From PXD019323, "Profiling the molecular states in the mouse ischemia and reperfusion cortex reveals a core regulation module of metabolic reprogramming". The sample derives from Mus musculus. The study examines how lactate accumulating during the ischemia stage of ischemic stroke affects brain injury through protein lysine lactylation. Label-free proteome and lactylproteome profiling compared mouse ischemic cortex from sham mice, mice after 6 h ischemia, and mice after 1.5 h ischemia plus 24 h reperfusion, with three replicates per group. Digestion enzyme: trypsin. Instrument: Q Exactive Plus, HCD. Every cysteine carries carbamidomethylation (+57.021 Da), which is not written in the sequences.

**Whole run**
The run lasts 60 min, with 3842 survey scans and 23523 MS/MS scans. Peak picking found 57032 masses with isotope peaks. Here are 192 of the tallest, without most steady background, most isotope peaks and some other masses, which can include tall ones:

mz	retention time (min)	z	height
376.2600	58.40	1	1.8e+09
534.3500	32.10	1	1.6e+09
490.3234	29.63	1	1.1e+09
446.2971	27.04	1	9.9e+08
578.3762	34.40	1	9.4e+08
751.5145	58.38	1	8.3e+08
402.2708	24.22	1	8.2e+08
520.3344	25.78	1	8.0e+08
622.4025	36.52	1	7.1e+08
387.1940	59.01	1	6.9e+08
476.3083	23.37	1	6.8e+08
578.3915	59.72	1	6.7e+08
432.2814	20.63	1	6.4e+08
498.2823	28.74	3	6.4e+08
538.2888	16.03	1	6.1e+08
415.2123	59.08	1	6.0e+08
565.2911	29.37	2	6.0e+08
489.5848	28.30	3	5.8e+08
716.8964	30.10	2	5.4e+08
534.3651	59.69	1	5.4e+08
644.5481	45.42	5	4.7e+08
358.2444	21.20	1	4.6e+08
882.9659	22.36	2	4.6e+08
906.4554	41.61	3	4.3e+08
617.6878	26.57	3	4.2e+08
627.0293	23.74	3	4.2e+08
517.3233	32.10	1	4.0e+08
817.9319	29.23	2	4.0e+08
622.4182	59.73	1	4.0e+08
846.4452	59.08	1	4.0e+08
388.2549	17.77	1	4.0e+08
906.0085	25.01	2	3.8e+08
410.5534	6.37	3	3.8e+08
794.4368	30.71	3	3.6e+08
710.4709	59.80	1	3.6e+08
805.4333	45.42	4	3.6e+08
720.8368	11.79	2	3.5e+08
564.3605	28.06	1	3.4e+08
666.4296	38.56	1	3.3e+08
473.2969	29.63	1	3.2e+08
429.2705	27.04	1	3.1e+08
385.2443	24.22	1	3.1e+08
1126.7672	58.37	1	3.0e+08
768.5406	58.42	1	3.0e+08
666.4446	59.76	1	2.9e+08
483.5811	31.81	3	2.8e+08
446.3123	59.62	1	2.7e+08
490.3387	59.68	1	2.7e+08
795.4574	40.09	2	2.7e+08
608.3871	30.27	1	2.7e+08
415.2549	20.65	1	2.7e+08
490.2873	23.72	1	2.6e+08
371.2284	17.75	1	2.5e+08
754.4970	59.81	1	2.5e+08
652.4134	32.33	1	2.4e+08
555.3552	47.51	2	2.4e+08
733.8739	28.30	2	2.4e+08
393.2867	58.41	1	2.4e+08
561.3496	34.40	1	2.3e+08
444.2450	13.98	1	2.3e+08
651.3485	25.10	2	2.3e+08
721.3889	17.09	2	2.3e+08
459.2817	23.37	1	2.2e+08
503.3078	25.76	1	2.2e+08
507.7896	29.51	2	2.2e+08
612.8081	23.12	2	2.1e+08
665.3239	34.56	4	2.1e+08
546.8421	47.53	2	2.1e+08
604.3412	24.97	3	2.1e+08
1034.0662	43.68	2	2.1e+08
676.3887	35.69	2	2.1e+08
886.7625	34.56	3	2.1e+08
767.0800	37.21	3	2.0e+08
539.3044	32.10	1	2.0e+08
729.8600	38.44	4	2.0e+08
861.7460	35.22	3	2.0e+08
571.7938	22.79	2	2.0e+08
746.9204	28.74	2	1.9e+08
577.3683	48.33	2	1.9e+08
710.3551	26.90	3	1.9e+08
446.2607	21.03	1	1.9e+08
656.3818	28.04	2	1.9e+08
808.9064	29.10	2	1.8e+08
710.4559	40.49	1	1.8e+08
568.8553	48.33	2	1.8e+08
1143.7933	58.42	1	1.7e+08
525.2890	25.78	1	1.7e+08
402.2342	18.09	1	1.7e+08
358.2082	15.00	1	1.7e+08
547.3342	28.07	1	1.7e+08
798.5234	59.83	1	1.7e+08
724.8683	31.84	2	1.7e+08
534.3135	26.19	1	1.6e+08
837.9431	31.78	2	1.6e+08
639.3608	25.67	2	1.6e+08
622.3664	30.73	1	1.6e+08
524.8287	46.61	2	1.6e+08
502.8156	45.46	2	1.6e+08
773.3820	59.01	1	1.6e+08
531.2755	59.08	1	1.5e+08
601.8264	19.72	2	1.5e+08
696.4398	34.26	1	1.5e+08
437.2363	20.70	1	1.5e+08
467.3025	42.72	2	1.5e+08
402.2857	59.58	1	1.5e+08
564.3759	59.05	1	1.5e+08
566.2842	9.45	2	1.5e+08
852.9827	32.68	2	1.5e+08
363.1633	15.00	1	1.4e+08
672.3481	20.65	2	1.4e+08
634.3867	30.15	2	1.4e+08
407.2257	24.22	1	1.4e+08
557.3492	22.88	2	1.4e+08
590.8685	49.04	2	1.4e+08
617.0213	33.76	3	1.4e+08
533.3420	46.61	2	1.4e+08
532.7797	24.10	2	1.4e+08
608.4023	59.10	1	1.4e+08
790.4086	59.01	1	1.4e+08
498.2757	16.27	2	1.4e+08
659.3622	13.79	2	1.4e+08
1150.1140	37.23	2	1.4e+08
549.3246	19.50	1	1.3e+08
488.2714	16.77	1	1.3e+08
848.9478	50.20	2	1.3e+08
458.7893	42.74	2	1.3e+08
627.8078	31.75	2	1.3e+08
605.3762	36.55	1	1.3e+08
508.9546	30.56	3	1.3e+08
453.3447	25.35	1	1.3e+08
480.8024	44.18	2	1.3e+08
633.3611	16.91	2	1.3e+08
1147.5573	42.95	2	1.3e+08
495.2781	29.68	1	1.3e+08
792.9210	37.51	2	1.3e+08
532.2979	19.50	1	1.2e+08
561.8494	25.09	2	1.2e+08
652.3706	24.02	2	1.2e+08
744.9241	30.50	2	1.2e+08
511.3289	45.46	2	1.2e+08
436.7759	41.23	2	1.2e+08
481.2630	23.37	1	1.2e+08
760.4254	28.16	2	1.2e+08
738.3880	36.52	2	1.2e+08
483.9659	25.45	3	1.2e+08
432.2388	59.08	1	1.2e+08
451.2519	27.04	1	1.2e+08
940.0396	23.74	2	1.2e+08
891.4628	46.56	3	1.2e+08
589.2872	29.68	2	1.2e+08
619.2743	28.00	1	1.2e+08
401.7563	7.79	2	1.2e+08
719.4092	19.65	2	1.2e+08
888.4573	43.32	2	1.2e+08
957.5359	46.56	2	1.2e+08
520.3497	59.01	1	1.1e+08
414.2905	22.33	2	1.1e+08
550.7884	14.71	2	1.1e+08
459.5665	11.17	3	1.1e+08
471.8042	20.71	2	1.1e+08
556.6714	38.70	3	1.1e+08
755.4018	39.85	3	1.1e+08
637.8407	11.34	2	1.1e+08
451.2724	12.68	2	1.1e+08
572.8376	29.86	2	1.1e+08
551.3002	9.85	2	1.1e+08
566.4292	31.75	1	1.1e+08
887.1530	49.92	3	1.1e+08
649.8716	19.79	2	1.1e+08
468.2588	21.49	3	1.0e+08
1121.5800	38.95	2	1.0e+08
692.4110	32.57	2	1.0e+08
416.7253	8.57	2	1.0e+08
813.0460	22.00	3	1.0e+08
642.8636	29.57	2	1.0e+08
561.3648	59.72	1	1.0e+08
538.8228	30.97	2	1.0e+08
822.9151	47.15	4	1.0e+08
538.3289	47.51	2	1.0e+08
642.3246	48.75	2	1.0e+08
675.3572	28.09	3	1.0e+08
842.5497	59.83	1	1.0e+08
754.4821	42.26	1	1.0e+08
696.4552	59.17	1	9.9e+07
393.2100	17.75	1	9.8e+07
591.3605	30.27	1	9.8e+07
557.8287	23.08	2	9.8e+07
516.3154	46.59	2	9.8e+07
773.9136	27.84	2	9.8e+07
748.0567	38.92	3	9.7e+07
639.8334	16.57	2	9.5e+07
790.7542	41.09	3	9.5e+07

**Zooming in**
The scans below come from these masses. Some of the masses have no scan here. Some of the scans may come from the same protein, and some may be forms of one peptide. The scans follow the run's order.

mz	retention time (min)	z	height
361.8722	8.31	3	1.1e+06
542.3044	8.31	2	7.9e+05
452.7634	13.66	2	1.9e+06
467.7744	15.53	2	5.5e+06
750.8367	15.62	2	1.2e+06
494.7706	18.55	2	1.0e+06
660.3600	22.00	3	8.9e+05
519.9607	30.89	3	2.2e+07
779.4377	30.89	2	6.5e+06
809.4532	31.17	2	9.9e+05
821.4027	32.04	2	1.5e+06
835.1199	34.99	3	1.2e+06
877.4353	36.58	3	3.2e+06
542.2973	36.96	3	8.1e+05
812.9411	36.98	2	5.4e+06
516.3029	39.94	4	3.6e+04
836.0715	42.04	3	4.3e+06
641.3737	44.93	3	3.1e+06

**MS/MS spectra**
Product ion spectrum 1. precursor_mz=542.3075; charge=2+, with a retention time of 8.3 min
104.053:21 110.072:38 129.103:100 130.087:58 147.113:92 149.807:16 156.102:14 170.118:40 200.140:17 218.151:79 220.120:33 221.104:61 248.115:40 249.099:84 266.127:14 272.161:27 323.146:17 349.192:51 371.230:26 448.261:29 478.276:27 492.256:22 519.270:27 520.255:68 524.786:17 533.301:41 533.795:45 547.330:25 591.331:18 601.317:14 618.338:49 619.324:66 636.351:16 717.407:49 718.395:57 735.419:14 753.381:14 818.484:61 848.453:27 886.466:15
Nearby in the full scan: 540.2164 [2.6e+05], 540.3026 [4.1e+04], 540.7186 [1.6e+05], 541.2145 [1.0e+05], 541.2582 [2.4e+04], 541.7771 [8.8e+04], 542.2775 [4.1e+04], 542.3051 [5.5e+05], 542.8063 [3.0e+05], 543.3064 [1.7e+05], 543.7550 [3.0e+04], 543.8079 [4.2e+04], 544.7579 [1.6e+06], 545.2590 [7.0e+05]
Likeliest peptide: QHGK(hib)VVMAK (confidence 90%)
Matched peaks:
147.113 → y1
218.151 → y2
349.192 → y3
448.261 → y4
547.330 → y5
818.484 → y7
478.276 → y8++
266.127 → b2
323.146 → b3
636.351 → b5
735.419 → b6
129.103 → y1-H2O
130.087 → y1-NH3
200.140 → y2-H2O
248.115 → b2-H2O
249.099 → b2-NH3
519.270 → b4-H2O
520.255 → b4-NH3
618.338 → b5-H2O
619.324 → b5-NH3
717.407 → b6-H2O
718.395 → b6-NH3
848.453 → b7-H2O
533.301 → precursor-H2O++
533.795 → precursor-NH3++
272.161 → int(GK(hib))
371.230 → int(GK(hib)V)
104.053 → immonium M
110.072 → immonium H

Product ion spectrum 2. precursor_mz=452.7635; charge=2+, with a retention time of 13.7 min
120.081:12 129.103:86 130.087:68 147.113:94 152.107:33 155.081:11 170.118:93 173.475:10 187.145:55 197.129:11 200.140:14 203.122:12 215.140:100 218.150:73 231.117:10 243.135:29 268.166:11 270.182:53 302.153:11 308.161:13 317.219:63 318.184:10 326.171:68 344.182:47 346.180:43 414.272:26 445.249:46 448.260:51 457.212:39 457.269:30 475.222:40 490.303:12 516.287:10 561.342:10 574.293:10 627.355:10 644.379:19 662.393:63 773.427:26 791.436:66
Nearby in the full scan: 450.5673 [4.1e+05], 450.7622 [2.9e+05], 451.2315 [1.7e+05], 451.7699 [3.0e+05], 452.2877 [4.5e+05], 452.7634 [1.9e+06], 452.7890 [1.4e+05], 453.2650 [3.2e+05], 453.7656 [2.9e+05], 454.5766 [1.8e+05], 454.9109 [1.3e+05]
Likeliest peptide: LEK(hib)MVAK (confidence 90%)
Matched peaks:
147.113 → y1
218.150 → y2
317.219 → y3
448.260 → y4
662.393 → y5
791.436 → y6
243.135 → b2
457.269 → b3
129.103 → y1-H2O
130.087 → y1-NH3
200.140 → y2-H2O
773.427 → y6-H2O
215.140 → a2
203.122 → int(MV-CO)
231.117 → int(MV)
302.153 → int(MVA)
318.184 → int(K(hib)M-CO)
326.171 → int(EK(hib)-H2O)
344.182 → int(EK(hib))
346.180 → int(K(hib)M)
445.249 → int(K(hib)MV)
457.212 → int(EK(hib)M-H2O)
475.222 → int(EK(hib)M)
516.287 → int(K(hib)MVA)
574.293 → int(EK(hib)MV)

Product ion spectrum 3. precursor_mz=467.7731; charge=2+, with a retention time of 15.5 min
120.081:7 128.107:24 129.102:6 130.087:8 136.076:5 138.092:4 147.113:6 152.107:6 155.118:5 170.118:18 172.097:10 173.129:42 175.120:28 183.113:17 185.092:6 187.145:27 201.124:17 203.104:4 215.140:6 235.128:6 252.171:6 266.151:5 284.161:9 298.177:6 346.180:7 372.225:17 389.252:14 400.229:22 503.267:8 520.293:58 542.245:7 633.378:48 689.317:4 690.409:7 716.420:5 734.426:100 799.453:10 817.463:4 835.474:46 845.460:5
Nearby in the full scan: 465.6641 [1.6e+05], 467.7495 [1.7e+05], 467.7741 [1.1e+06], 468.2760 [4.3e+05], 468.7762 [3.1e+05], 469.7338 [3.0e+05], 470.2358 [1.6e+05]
Likeliest peptide: VTTLMK(hib)R (confidence 90%)
Matched peaks:
175.120 → y1
389.252 → y2
520.293 → y3
633.378 → y4
734.426 → y5
835.474 → y6
201.124 → b2
372.225 → y2-NH3
503.267 → y3-NH3
716.420 → y5-H2O
817.463 → y6-H2O
183.113 → b2-H2O
284.161 → b3-H2O
173.129 → a2
185.092 → int(TT-H2O)
187.145 → int(TL-CO)
203.104 → int(TT)
215.140 → int(TL)
346.180 → int(MK(hib))

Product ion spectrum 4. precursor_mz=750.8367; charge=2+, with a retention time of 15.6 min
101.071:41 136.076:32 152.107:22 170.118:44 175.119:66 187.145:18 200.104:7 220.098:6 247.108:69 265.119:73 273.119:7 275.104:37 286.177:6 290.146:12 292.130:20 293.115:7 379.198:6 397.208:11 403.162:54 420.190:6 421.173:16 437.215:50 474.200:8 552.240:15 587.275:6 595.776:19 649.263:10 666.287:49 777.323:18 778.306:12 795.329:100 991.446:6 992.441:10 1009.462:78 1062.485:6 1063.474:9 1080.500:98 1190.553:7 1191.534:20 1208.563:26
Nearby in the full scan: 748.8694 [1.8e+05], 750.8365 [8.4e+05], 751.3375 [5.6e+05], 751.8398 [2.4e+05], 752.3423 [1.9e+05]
Likeliest peptide: EYQAK(hib)ENDFDR (confidence 90%)
Matched peaks:
175.119 → y1
290.146 → y2
437.215 → y3
552.240 → y4
666.287 → y5
795.329 → y6
1009.462 → y7
1080.500 → y8
1208.563 → y9
293.115 → b2
421.173 → b3
273.119 → y2-NH3
420.190 → y3-NH3
649.263 → y5-NH3
777.323 → y6-H2O
778.306 → y6-NH3
991.446 → y7-H2O
992.441 → y7-NH3
1062.485 → y8-H2O
1063.474 → y8-NH3
1190.553 → y9-H2O
1191.534 → y9-NH3
595.776 → y9-H2O++
275.104 → b2-H2O
403.162 → b3-H2O
474.200 → b4-H2O
265.119 → a2
200.104 → int(QA)
286.177 → int(AK(hib))
292.130 → int(YQ)
101.071 → immonium Q
136.076 → immonium Y

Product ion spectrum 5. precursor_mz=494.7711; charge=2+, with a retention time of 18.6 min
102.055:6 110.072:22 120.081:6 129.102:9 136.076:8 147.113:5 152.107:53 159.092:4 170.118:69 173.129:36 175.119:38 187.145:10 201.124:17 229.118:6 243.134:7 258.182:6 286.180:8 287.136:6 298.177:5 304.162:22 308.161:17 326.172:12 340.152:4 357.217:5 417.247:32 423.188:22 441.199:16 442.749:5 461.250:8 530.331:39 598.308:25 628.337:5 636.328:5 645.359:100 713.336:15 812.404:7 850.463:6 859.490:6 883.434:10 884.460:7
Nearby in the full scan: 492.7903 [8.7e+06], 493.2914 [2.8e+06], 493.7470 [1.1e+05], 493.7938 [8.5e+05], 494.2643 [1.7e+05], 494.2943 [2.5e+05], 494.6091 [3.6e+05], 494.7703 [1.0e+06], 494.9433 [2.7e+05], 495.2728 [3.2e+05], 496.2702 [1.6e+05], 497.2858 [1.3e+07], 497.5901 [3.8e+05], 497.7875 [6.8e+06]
Likeliest peptide: EK(hib)DLLER (confidence 90%)
Matched peaks:
175.119 → y1
304.162 → y2
417.247 → y3
530.331 → y4
645.359 → y5
859.490 → y6
287.136 → y2-NH3
628.337 → y5-NH3
326.172 → b2-H2O
441.199 → b3-H2O
102.055 → a1
201.124 → int(DL-CO)
229.118 → int(DL)
243.134 → int(LE)

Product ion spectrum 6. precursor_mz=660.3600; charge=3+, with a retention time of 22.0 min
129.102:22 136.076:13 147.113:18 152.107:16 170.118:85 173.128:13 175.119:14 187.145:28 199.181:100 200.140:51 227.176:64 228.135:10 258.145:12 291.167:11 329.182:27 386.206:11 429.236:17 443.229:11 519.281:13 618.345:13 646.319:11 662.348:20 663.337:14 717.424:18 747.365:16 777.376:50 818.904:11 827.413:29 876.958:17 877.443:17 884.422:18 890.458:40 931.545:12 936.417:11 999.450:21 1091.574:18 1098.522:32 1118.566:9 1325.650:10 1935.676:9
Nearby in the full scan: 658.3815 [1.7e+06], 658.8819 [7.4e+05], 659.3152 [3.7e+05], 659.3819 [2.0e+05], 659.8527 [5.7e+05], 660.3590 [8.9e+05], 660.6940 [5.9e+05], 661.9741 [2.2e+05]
Likeliest peptide: LLVGGK(hib)NIVDHTNEQQK (confidence 90%)
Matched peaks:
147.113 → y1
646.319 → y5
747.365 → y6
884.422 → y7
999.450 → y8
1098.522 → y9
1325.650 → y11
663.337 → y11++
827.413 → y14++
876.958 → y15++
227.176 → b2
129.102 → y1-H2O
258.145 → y2-NH3
386.206 → y3-NH3
818.904 → y14-NH3++
199.181 → a2
200.140 → int(NI-CO)
228.135 → int(NI)
329.182 → int(K(hib)N)
443.229 → int(GGK(hib)N)

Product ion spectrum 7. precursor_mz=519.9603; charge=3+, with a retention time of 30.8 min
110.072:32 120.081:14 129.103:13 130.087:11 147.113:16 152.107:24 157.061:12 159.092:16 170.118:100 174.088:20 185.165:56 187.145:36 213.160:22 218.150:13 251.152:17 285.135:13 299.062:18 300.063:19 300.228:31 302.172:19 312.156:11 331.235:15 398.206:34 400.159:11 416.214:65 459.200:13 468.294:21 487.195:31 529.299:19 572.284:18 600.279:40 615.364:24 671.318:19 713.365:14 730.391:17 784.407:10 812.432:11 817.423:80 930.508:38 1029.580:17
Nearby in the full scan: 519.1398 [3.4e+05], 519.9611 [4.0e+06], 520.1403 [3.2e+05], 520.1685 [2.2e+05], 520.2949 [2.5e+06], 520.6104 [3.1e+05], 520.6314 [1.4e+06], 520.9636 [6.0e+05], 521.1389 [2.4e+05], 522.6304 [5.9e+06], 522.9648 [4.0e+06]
Likeliest peptide: NSK(hib)IVISDFHLAK (confidence 90%)
Matched peaks:
147.113 → y1
218.150 → y2
331.235 → y3
468.294 → y4
615.364 → y5
730.391 → y6
817.423 → y7
930.508 → y8
1029.580 → y9
416.214 → b3
529.299 → b4
129.103 → y1-H2O
130.087 → y1-NH3
713.365 → y6-NH3
398.206 → b3-H2O
174.088 → a2
185.165 → int(IV-CO)
213.160 → int(IV)
251.152 → int(HL)
285.135 → int(FH)
302.172 → int(SK(hib))
400.159 → int(DFH)
487.195 → int(SDFH)
110.072 → immonium H
120.081 → immonium F

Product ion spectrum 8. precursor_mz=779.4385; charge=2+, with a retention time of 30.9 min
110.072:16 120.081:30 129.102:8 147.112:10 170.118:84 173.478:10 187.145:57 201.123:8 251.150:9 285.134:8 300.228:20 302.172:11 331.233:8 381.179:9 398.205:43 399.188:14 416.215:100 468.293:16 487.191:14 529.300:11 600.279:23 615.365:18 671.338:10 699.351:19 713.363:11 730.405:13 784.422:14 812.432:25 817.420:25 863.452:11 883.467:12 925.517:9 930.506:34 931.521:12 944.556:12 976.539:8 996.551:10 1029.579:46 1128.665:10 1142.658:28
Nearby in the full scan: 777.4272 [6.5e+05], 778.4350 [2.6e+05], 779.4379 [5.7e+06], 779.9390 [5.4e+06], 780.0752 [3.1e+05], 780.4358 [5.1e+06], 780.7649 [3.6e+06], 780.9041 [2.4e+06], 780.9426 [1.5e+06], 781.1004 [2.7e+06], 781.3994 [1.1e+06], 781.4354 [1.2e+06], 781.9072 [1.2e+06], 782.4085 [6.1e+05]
Same neutral mass as scan 7, at another charge and at about the same time. Recurring here: that scan's b4, y1, y3, y4, y5, y7, y8 and y9.
Likeliest peptide: NSK(hib)IVISDFHLAK (confidence 90%)
Matched peaks:
147.112 → y1
331.233 → y3
468.293 → y4
615.365 → y5
817.420 → y7
930.506 → y8
1029.579 → y9
1142.658 → y10
416.215 → b3
529.300 → b4
129.102 → y1-H2O
201.123 → y2-NH3
713.363 → y6-NH3
398.205 → b3-H2O
399.188 → b3-NH3
251.150 → int(HL)
285.134 → int(FH)
302.172 → int(SK(hib))
487.191 → int(SDFH)
110.072 → immonium H
120.081 → immonium F

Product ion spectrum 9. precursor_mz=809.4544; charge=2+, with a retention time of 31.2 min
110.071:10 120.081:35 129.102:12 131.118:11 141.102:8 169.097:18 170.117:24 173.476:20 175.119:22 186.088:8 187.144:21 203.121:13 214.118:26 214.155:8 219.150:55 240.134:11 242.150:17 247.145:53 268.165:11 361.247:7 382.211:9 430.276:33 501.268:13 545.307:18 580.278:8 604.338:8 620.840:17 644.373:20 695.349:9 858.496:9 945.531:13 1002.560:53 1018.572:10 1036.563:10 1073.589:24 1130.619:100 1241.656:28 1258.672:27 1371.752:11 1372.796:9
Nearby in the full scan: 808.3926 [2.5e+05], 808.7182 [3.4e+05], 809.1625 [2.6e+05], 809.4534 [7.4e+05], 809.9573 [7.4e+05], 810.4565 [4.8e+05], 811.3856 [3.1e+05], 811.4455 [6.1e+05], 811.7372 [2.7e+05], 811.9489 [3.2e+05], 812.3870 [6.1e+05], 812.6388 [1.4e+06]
Likeliest peptide: FVIQGAGSK(hib)VDAAIR (confidence 90%)
Matched peaks:
175.119 → y1
430.276 → y4
644.373 → y6
858.496 → y7
945.531 → y8
1002.560 → y9
1130.619 → y11
1258.672 → y12
1371.752 → y13
247.145 → b2
545.307 → b5
1073.589 → b10
620.840 → y12-H2O++
1241.656 → b12-H2O
219.150 → a2
186.088 → int(QG)
214.155 → int(IQ-CO)
242.150 → int(IQ)
120.081 → immonium F

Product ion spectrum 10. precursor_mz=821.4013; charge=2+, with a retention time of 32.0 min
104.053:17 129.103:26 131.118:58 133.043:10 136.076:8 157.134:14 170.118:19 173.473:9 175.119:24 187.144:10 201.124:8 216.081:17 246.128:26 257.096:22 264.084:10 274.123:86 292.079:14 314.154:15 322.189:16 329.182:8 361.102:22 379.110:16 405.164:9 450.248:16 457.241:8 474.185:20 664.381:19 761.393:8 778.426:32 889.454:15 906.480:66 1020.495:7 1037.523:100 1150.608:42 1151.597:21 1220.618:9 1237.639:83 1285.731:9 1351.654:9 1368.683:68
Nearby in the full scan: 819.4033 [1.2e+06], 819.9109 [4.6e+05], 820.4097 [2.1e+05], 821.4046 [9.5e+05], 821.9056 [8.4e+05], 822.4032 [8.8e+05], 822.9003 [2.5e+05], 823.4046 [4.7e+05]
Likeliest peptide: LCMSLMQNK(hib)QFR (confidence 90%)
Matched peaks:
175.119 → y1
322.189 → y2
450.248 → y3
664.381 → y4
778.426 → y5
906.480 → y6
1037.523 → y7
1150.608 → y8
1237.639 → y9
1368.683 → y10
274.123 → b2
405.164 → b3
761.393 → y5-NH3
889.454 → y6-NH3
1020.495 → y7-NH3
1220.618 → y9-NH3
1351.654 → y10-NH3
474.185 → b4-H2O
246.128 → a2
201.124 → int(SL)
264.084 → int(CM-CO)
292.079 → int(CM)
329.182 → int(NK(hib))
361.102 → int(CMS-H2O)
379.110 → int(CMS)
457.241 → int(QNK(hib))
104.053 → immonium M
133.043 → immonium C(cam)

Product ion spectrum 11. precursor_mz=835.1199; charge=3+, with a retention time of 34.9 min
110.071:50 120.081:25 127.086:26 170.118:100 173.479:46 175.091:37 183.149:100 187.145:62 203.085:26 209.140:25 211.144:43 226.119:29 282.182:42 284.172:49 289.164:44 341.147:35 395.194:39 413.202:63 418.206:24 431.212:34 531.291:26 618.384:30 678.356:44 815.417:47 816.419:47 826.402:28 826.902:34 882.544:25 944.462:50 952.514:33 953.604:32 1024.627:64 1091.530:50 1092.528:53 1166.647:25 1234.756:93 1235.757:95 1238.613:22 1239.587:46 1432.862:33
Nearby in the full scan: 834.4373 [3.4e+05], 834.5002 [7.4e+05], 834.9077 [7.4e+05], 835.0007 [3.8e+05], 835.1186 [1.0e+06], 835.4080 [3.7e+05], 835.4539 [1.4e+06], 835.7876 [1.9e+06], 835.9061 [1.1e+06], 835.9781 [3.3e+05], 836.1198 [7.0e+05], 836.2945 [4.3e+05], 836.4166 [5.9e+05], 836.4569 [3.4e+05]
Likeliest peptide: AMNPQDLQNTGVPIAATAK(hib)LVHK (confidence 40%)
Matched peaks:
284.172 → y2
882.544 → y7
1024.627 → y9
1234.756 → y11
203.085 → b2
175.091 → a2
110.071 → immonium H
1235.757 → y11 isotope

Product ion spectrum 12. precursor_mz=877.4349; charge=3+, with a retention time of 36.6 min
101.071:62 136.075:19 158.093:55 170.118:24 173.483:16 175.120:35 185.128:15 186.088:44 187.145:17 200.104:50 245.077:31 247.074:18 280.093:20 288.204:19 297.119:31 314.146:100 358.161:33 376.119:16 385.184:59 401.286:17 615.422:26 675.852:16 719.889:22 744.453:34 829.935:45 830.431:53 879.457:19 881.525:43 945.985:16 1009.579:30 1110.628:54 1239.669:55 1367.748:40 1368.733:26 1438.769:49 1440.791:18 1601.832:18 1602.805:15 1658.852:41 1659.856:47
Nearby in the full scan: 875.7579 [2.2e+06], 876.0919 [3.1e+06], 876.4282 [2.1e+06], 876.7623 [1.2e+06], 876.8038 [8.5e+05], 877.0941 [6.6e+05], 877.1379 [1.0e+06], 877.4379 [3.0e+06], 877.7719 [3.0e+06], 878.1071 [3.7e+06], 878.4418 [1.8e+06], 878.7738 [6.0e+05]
Likeliest peptide: NAQAIEDMVGYAQETQHEK(hib)ILR (confidence 90%)
Matched peaks:
175.120 → y1
288.204 → y2
401.286 → y3
615.422 → y4
744.453 → y5
881.525 → y6
1009.579 → y7
1110.628 → y8
1239.669 → y9
1367.748 → y10
1438.769 → y11
719.889 → y11++
1601.832 → y12
1658.852 → y13
829.935 → y13++
879.457 → y14++
186.088 → b2
314.146 → b3
385.184 → b4
675.852 → y10-NH3++
297.119 → b3-NH3
158.093 → a2
185.128 → int(AI)
200.104 → int(AQ)
245.077 → int(ED)
247.074 → int(DM)
358.161 → int(IED)
376.119 → int(EDM)
101.071 → immonium Q
136.075 → immonium Y
830.431 → y13++ isotope
1659.856 → y13 isotope

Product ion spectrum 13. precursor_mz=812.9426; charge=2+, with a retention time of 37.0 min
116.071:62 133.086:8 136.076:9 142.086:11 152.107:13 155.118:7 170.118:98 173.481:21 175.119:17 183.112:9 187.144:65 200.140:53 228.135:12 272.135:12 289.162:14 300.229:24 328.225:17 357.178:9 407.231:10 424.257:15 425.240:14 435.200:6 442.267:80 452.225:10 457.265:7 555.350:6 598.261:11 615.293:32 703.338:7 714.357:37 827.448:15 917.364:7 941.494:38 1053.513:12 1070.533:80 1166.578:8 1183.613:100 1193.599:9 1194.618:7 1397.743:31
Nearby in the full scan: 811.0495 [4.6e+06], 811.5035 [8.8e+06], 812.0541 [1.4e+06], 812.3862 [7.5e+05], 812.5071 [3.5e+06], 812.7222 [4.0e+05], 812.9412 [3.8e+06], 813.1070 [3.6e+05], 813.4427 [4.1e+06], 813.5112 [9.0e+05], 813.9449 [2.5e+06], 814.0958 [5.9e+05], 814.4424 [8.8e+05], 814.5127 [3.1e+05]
Likeliest peptide: NLK(hib)LENLVYYNR (confidence 90%)
Matched peaks:
175.119 → y1
289.162 → y2
452.225 → y3
615.293 → y4
714.357 → y5
827.448 → y6
941.494 → y7
1070.533 → y8
1183.613 → y9
1397.743 → y10
228.135 → b2
442.267 → b3
555.350 → b4
272.135 → y2-NH3
435.200 → y3-NH3
598.261 → y4-NH3
1166.578 → y9-NH3
424.257 → b3-H2O
425.240 → b3-NH3
200.140 → a2
300.229 → int(LK(hib)-CO)
328.225 → int(LK(hib))
357.178 → int(LEN)
457.265 → int(K(hib)LE)
136.076 → immonium Y

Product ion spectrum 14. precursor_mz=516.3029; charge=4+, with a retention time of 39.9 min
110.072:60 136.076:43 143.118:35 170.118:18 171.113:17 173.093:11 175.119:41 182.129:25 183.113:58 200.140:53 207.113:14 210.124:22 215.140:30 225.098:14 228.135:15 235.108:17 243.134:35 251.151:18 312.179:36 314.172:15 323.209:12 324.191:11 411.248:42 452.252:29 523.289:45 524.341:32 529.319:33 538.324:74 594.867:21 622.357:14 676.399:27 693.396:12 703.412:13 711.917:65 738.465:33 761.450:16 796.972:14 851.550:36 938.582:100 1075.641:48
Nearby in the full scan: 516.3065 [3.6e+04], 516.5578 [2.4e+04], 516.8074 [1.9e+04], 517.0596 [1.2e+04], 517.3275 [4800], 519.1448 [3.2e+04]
Likeliest peptide: QVLEAVAYLHSLK(hib)IVHR (confidence 90%)
Matched peaks:
175.119 → y1
312.179 → y2
411.248 → y3
738.465 → y5
851.550 → y6
938.582 → y7
1075.641 → y8
538.324 → y8++
594.867 → y9++
676.399 → y10++
711.917 → y11++
761.450 → y12++
796.972 → y13++
228.135 → b2
529.319 → y8-H2O++
210.124 → b2-H2O
323.209 → b3-H2O
324.191 → b3-NH3
452.252 → b4-H2O
523.289 → b5-H2O
622.357 → b6-H2O
693.396 → b7-H2O
200.140 → a2
143.118 → int(AV-CO)
171.113 → int(AV)
207.113 → int(AY-CO)
215.140 → int(LE-CO)
225.098 → int(HS)
235.108 → int(AY)
243.134 → int(LE)
251.151 → int(LH)
314.172 → int(LEA)
110.072 → immonium H
136.076 → immonium Y

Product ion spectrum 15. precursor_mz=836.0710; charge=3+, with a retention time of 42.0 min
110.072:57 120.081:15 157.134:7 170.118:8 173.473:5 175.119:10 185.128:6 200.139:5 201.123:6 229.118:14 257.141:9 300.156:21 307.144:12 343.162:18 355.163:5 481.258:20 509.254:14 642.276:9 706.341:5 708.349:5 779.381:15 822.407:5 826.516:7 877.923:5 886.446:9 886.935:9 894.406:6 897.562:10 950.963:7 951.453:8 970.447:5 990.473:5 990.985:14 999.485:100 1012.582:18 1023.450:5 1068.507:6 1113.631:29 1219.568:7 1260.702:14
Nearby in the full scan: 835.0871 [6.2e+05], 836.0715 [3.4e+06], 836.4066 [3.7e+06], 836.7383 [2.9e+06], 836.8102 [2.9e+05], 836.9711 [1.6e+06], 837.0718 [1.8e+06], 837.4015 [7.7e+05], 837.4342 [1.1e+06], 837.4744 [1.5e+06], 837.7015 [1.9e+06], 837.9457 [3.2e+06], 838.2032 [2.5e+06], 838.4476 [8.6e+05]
Likeliest peptide: LDNILLDAEGHCK(hib)LADFGMCK (confidence 25%)
Matched peaks:
307.144 → y2
642.276 → y5
229.118 → b2
343.162 → b3
201.123 → a2
300.156 → int(LDA)
110.072 → immonium H
120.081 → immonium F

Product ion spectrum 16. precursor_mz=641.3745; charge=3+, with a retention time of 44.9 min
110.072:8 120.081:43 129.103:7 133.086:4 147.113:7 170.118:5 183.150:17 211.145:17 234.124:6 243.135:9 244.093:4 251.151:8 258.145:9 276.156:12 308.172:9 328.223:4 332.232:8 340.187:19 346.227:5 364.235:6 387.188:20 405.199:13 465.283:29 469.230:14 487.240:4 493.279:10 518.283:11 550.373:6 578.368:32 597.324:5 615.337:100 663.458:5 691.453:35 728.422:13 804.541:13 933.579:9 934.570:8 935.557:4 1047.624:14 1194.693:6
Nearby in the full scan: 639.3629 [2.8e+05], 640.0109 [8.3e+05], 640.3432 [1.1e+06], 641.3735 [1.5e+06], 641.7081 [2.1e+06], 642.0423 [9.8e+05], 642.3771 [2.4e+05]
Likeliest peptide: LK(hib)HLIIENFIPLEEK (confidence 90%)
Matched peaks:
147.113 → y1
276.156 → y2
405.199 → y3
518.283 → y4
615.337 → y5
308.172 → y5++
728.422 → y6
328.223 → b2
465.283 → b3
578.368 → b4
691.453 → b5
346.227 → b5++
804.541 → b6
933.579 → b7
1047.624 → b8
1194.693 → b9
129.103 → y1-H2O
258.145 → y2-H2O
387.188 → y3-H2O
597.324 → y5-H2O
550.373 → a4
663.458 → a5
183.150 → int(IP-CO)
211.145 → int(IP)
243.135 → int(IE)
244.093 → int(EN)
251.151 → int(HL)
340.187 → int(PLE)
364.235 → int(HLI)
469.230 → int(PLEE)
110.072 → immonium H
120.081 → immonium F

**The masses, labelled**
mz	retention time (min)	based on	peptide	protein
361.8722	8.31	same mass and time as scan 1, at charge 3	QHGK(hib)VVMAK	Txn2
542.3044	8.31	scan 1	QHGK(hib)VVMAK	Txn2
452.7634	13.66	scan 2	LEK(hib)MVAK	Txn2
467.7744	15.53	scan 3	VTTLMK(hib)R	Camkv
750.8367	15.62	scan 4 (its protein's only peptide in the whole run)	EYQAK(hib)ENDFDR	Cope (rests on one peptide)
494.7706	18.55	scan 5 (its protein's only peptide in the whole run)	EK(hib)DLLER	Kazn (rests on one peptide)
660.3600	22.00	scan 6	LLVGGK(hib)NIVDHTNEQQK	Kif3b
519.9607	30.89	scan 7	NSK(hib)IVISDFHLAK	Camkv
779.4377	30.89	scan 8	NSK(hib)IVISDFHLAK	Camkv
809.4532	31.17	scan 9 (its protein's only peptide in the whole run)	FVIQGAGSK(hib)VDAAIR	Gcn1 (rests on one peptide)
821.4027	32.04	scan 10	LCMSLMQNK(hib)QFR	Psmd1
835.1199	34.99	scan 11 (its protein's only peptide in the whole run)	AMNPQDLQNTGVPIAATAK(hib)LVHK (only a guess)	Rab3gap2, if the peptide is right (rests on one peptide)
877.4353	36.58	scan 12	NAQAIEDMVGYAQETQHEK(hib)ILR	Psmd1
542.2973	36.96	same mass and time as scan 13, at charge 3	NLK(hib)LENLVYYNR	Camkv
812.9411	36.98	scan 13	NLK(hib)LENLVYYNR	Camkv
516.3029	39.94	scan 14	QVLEAVAYLHSLK(hib)IVHR	Camkv
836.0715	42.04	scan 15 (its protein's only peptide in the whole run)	LDNILLDAEGHCK(hib)LADFGMCK (only a guess)	Prkce, if the peptide is right (rests on one peptide)
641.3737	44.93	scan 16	LK(hib)HLIIENFIPLEEK	Kif3b

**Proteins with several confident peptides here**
- Scans 1 and 2: 2 peptides of Thioredoxin, mitochondrial (Txn2, P97493). These scans cover residues 100-115 of its 166 residues.
- Scans 3, 7, 8, 13 and 14: 4 peptides of CaM kinase-like vesicle-associated protein (Camkv, Q3UHL1). These scans cover residues 128-156, 159-171 and 319-325 of its 512 residues.
- Scans 6 and 16: 2 peptides of Kinesin-like protein KIF3B (Kif3b, Q61771). These scans cover residues 474-490 and 582-596 of its 747 residues.
- Scans 10 and 12: 2 peptides of 26S proteasome non-ATPase regulatory subunit 1 (Psmd1, Q3TXS7). These scans cover residues 183-194 and 525-546 of its 953 residues.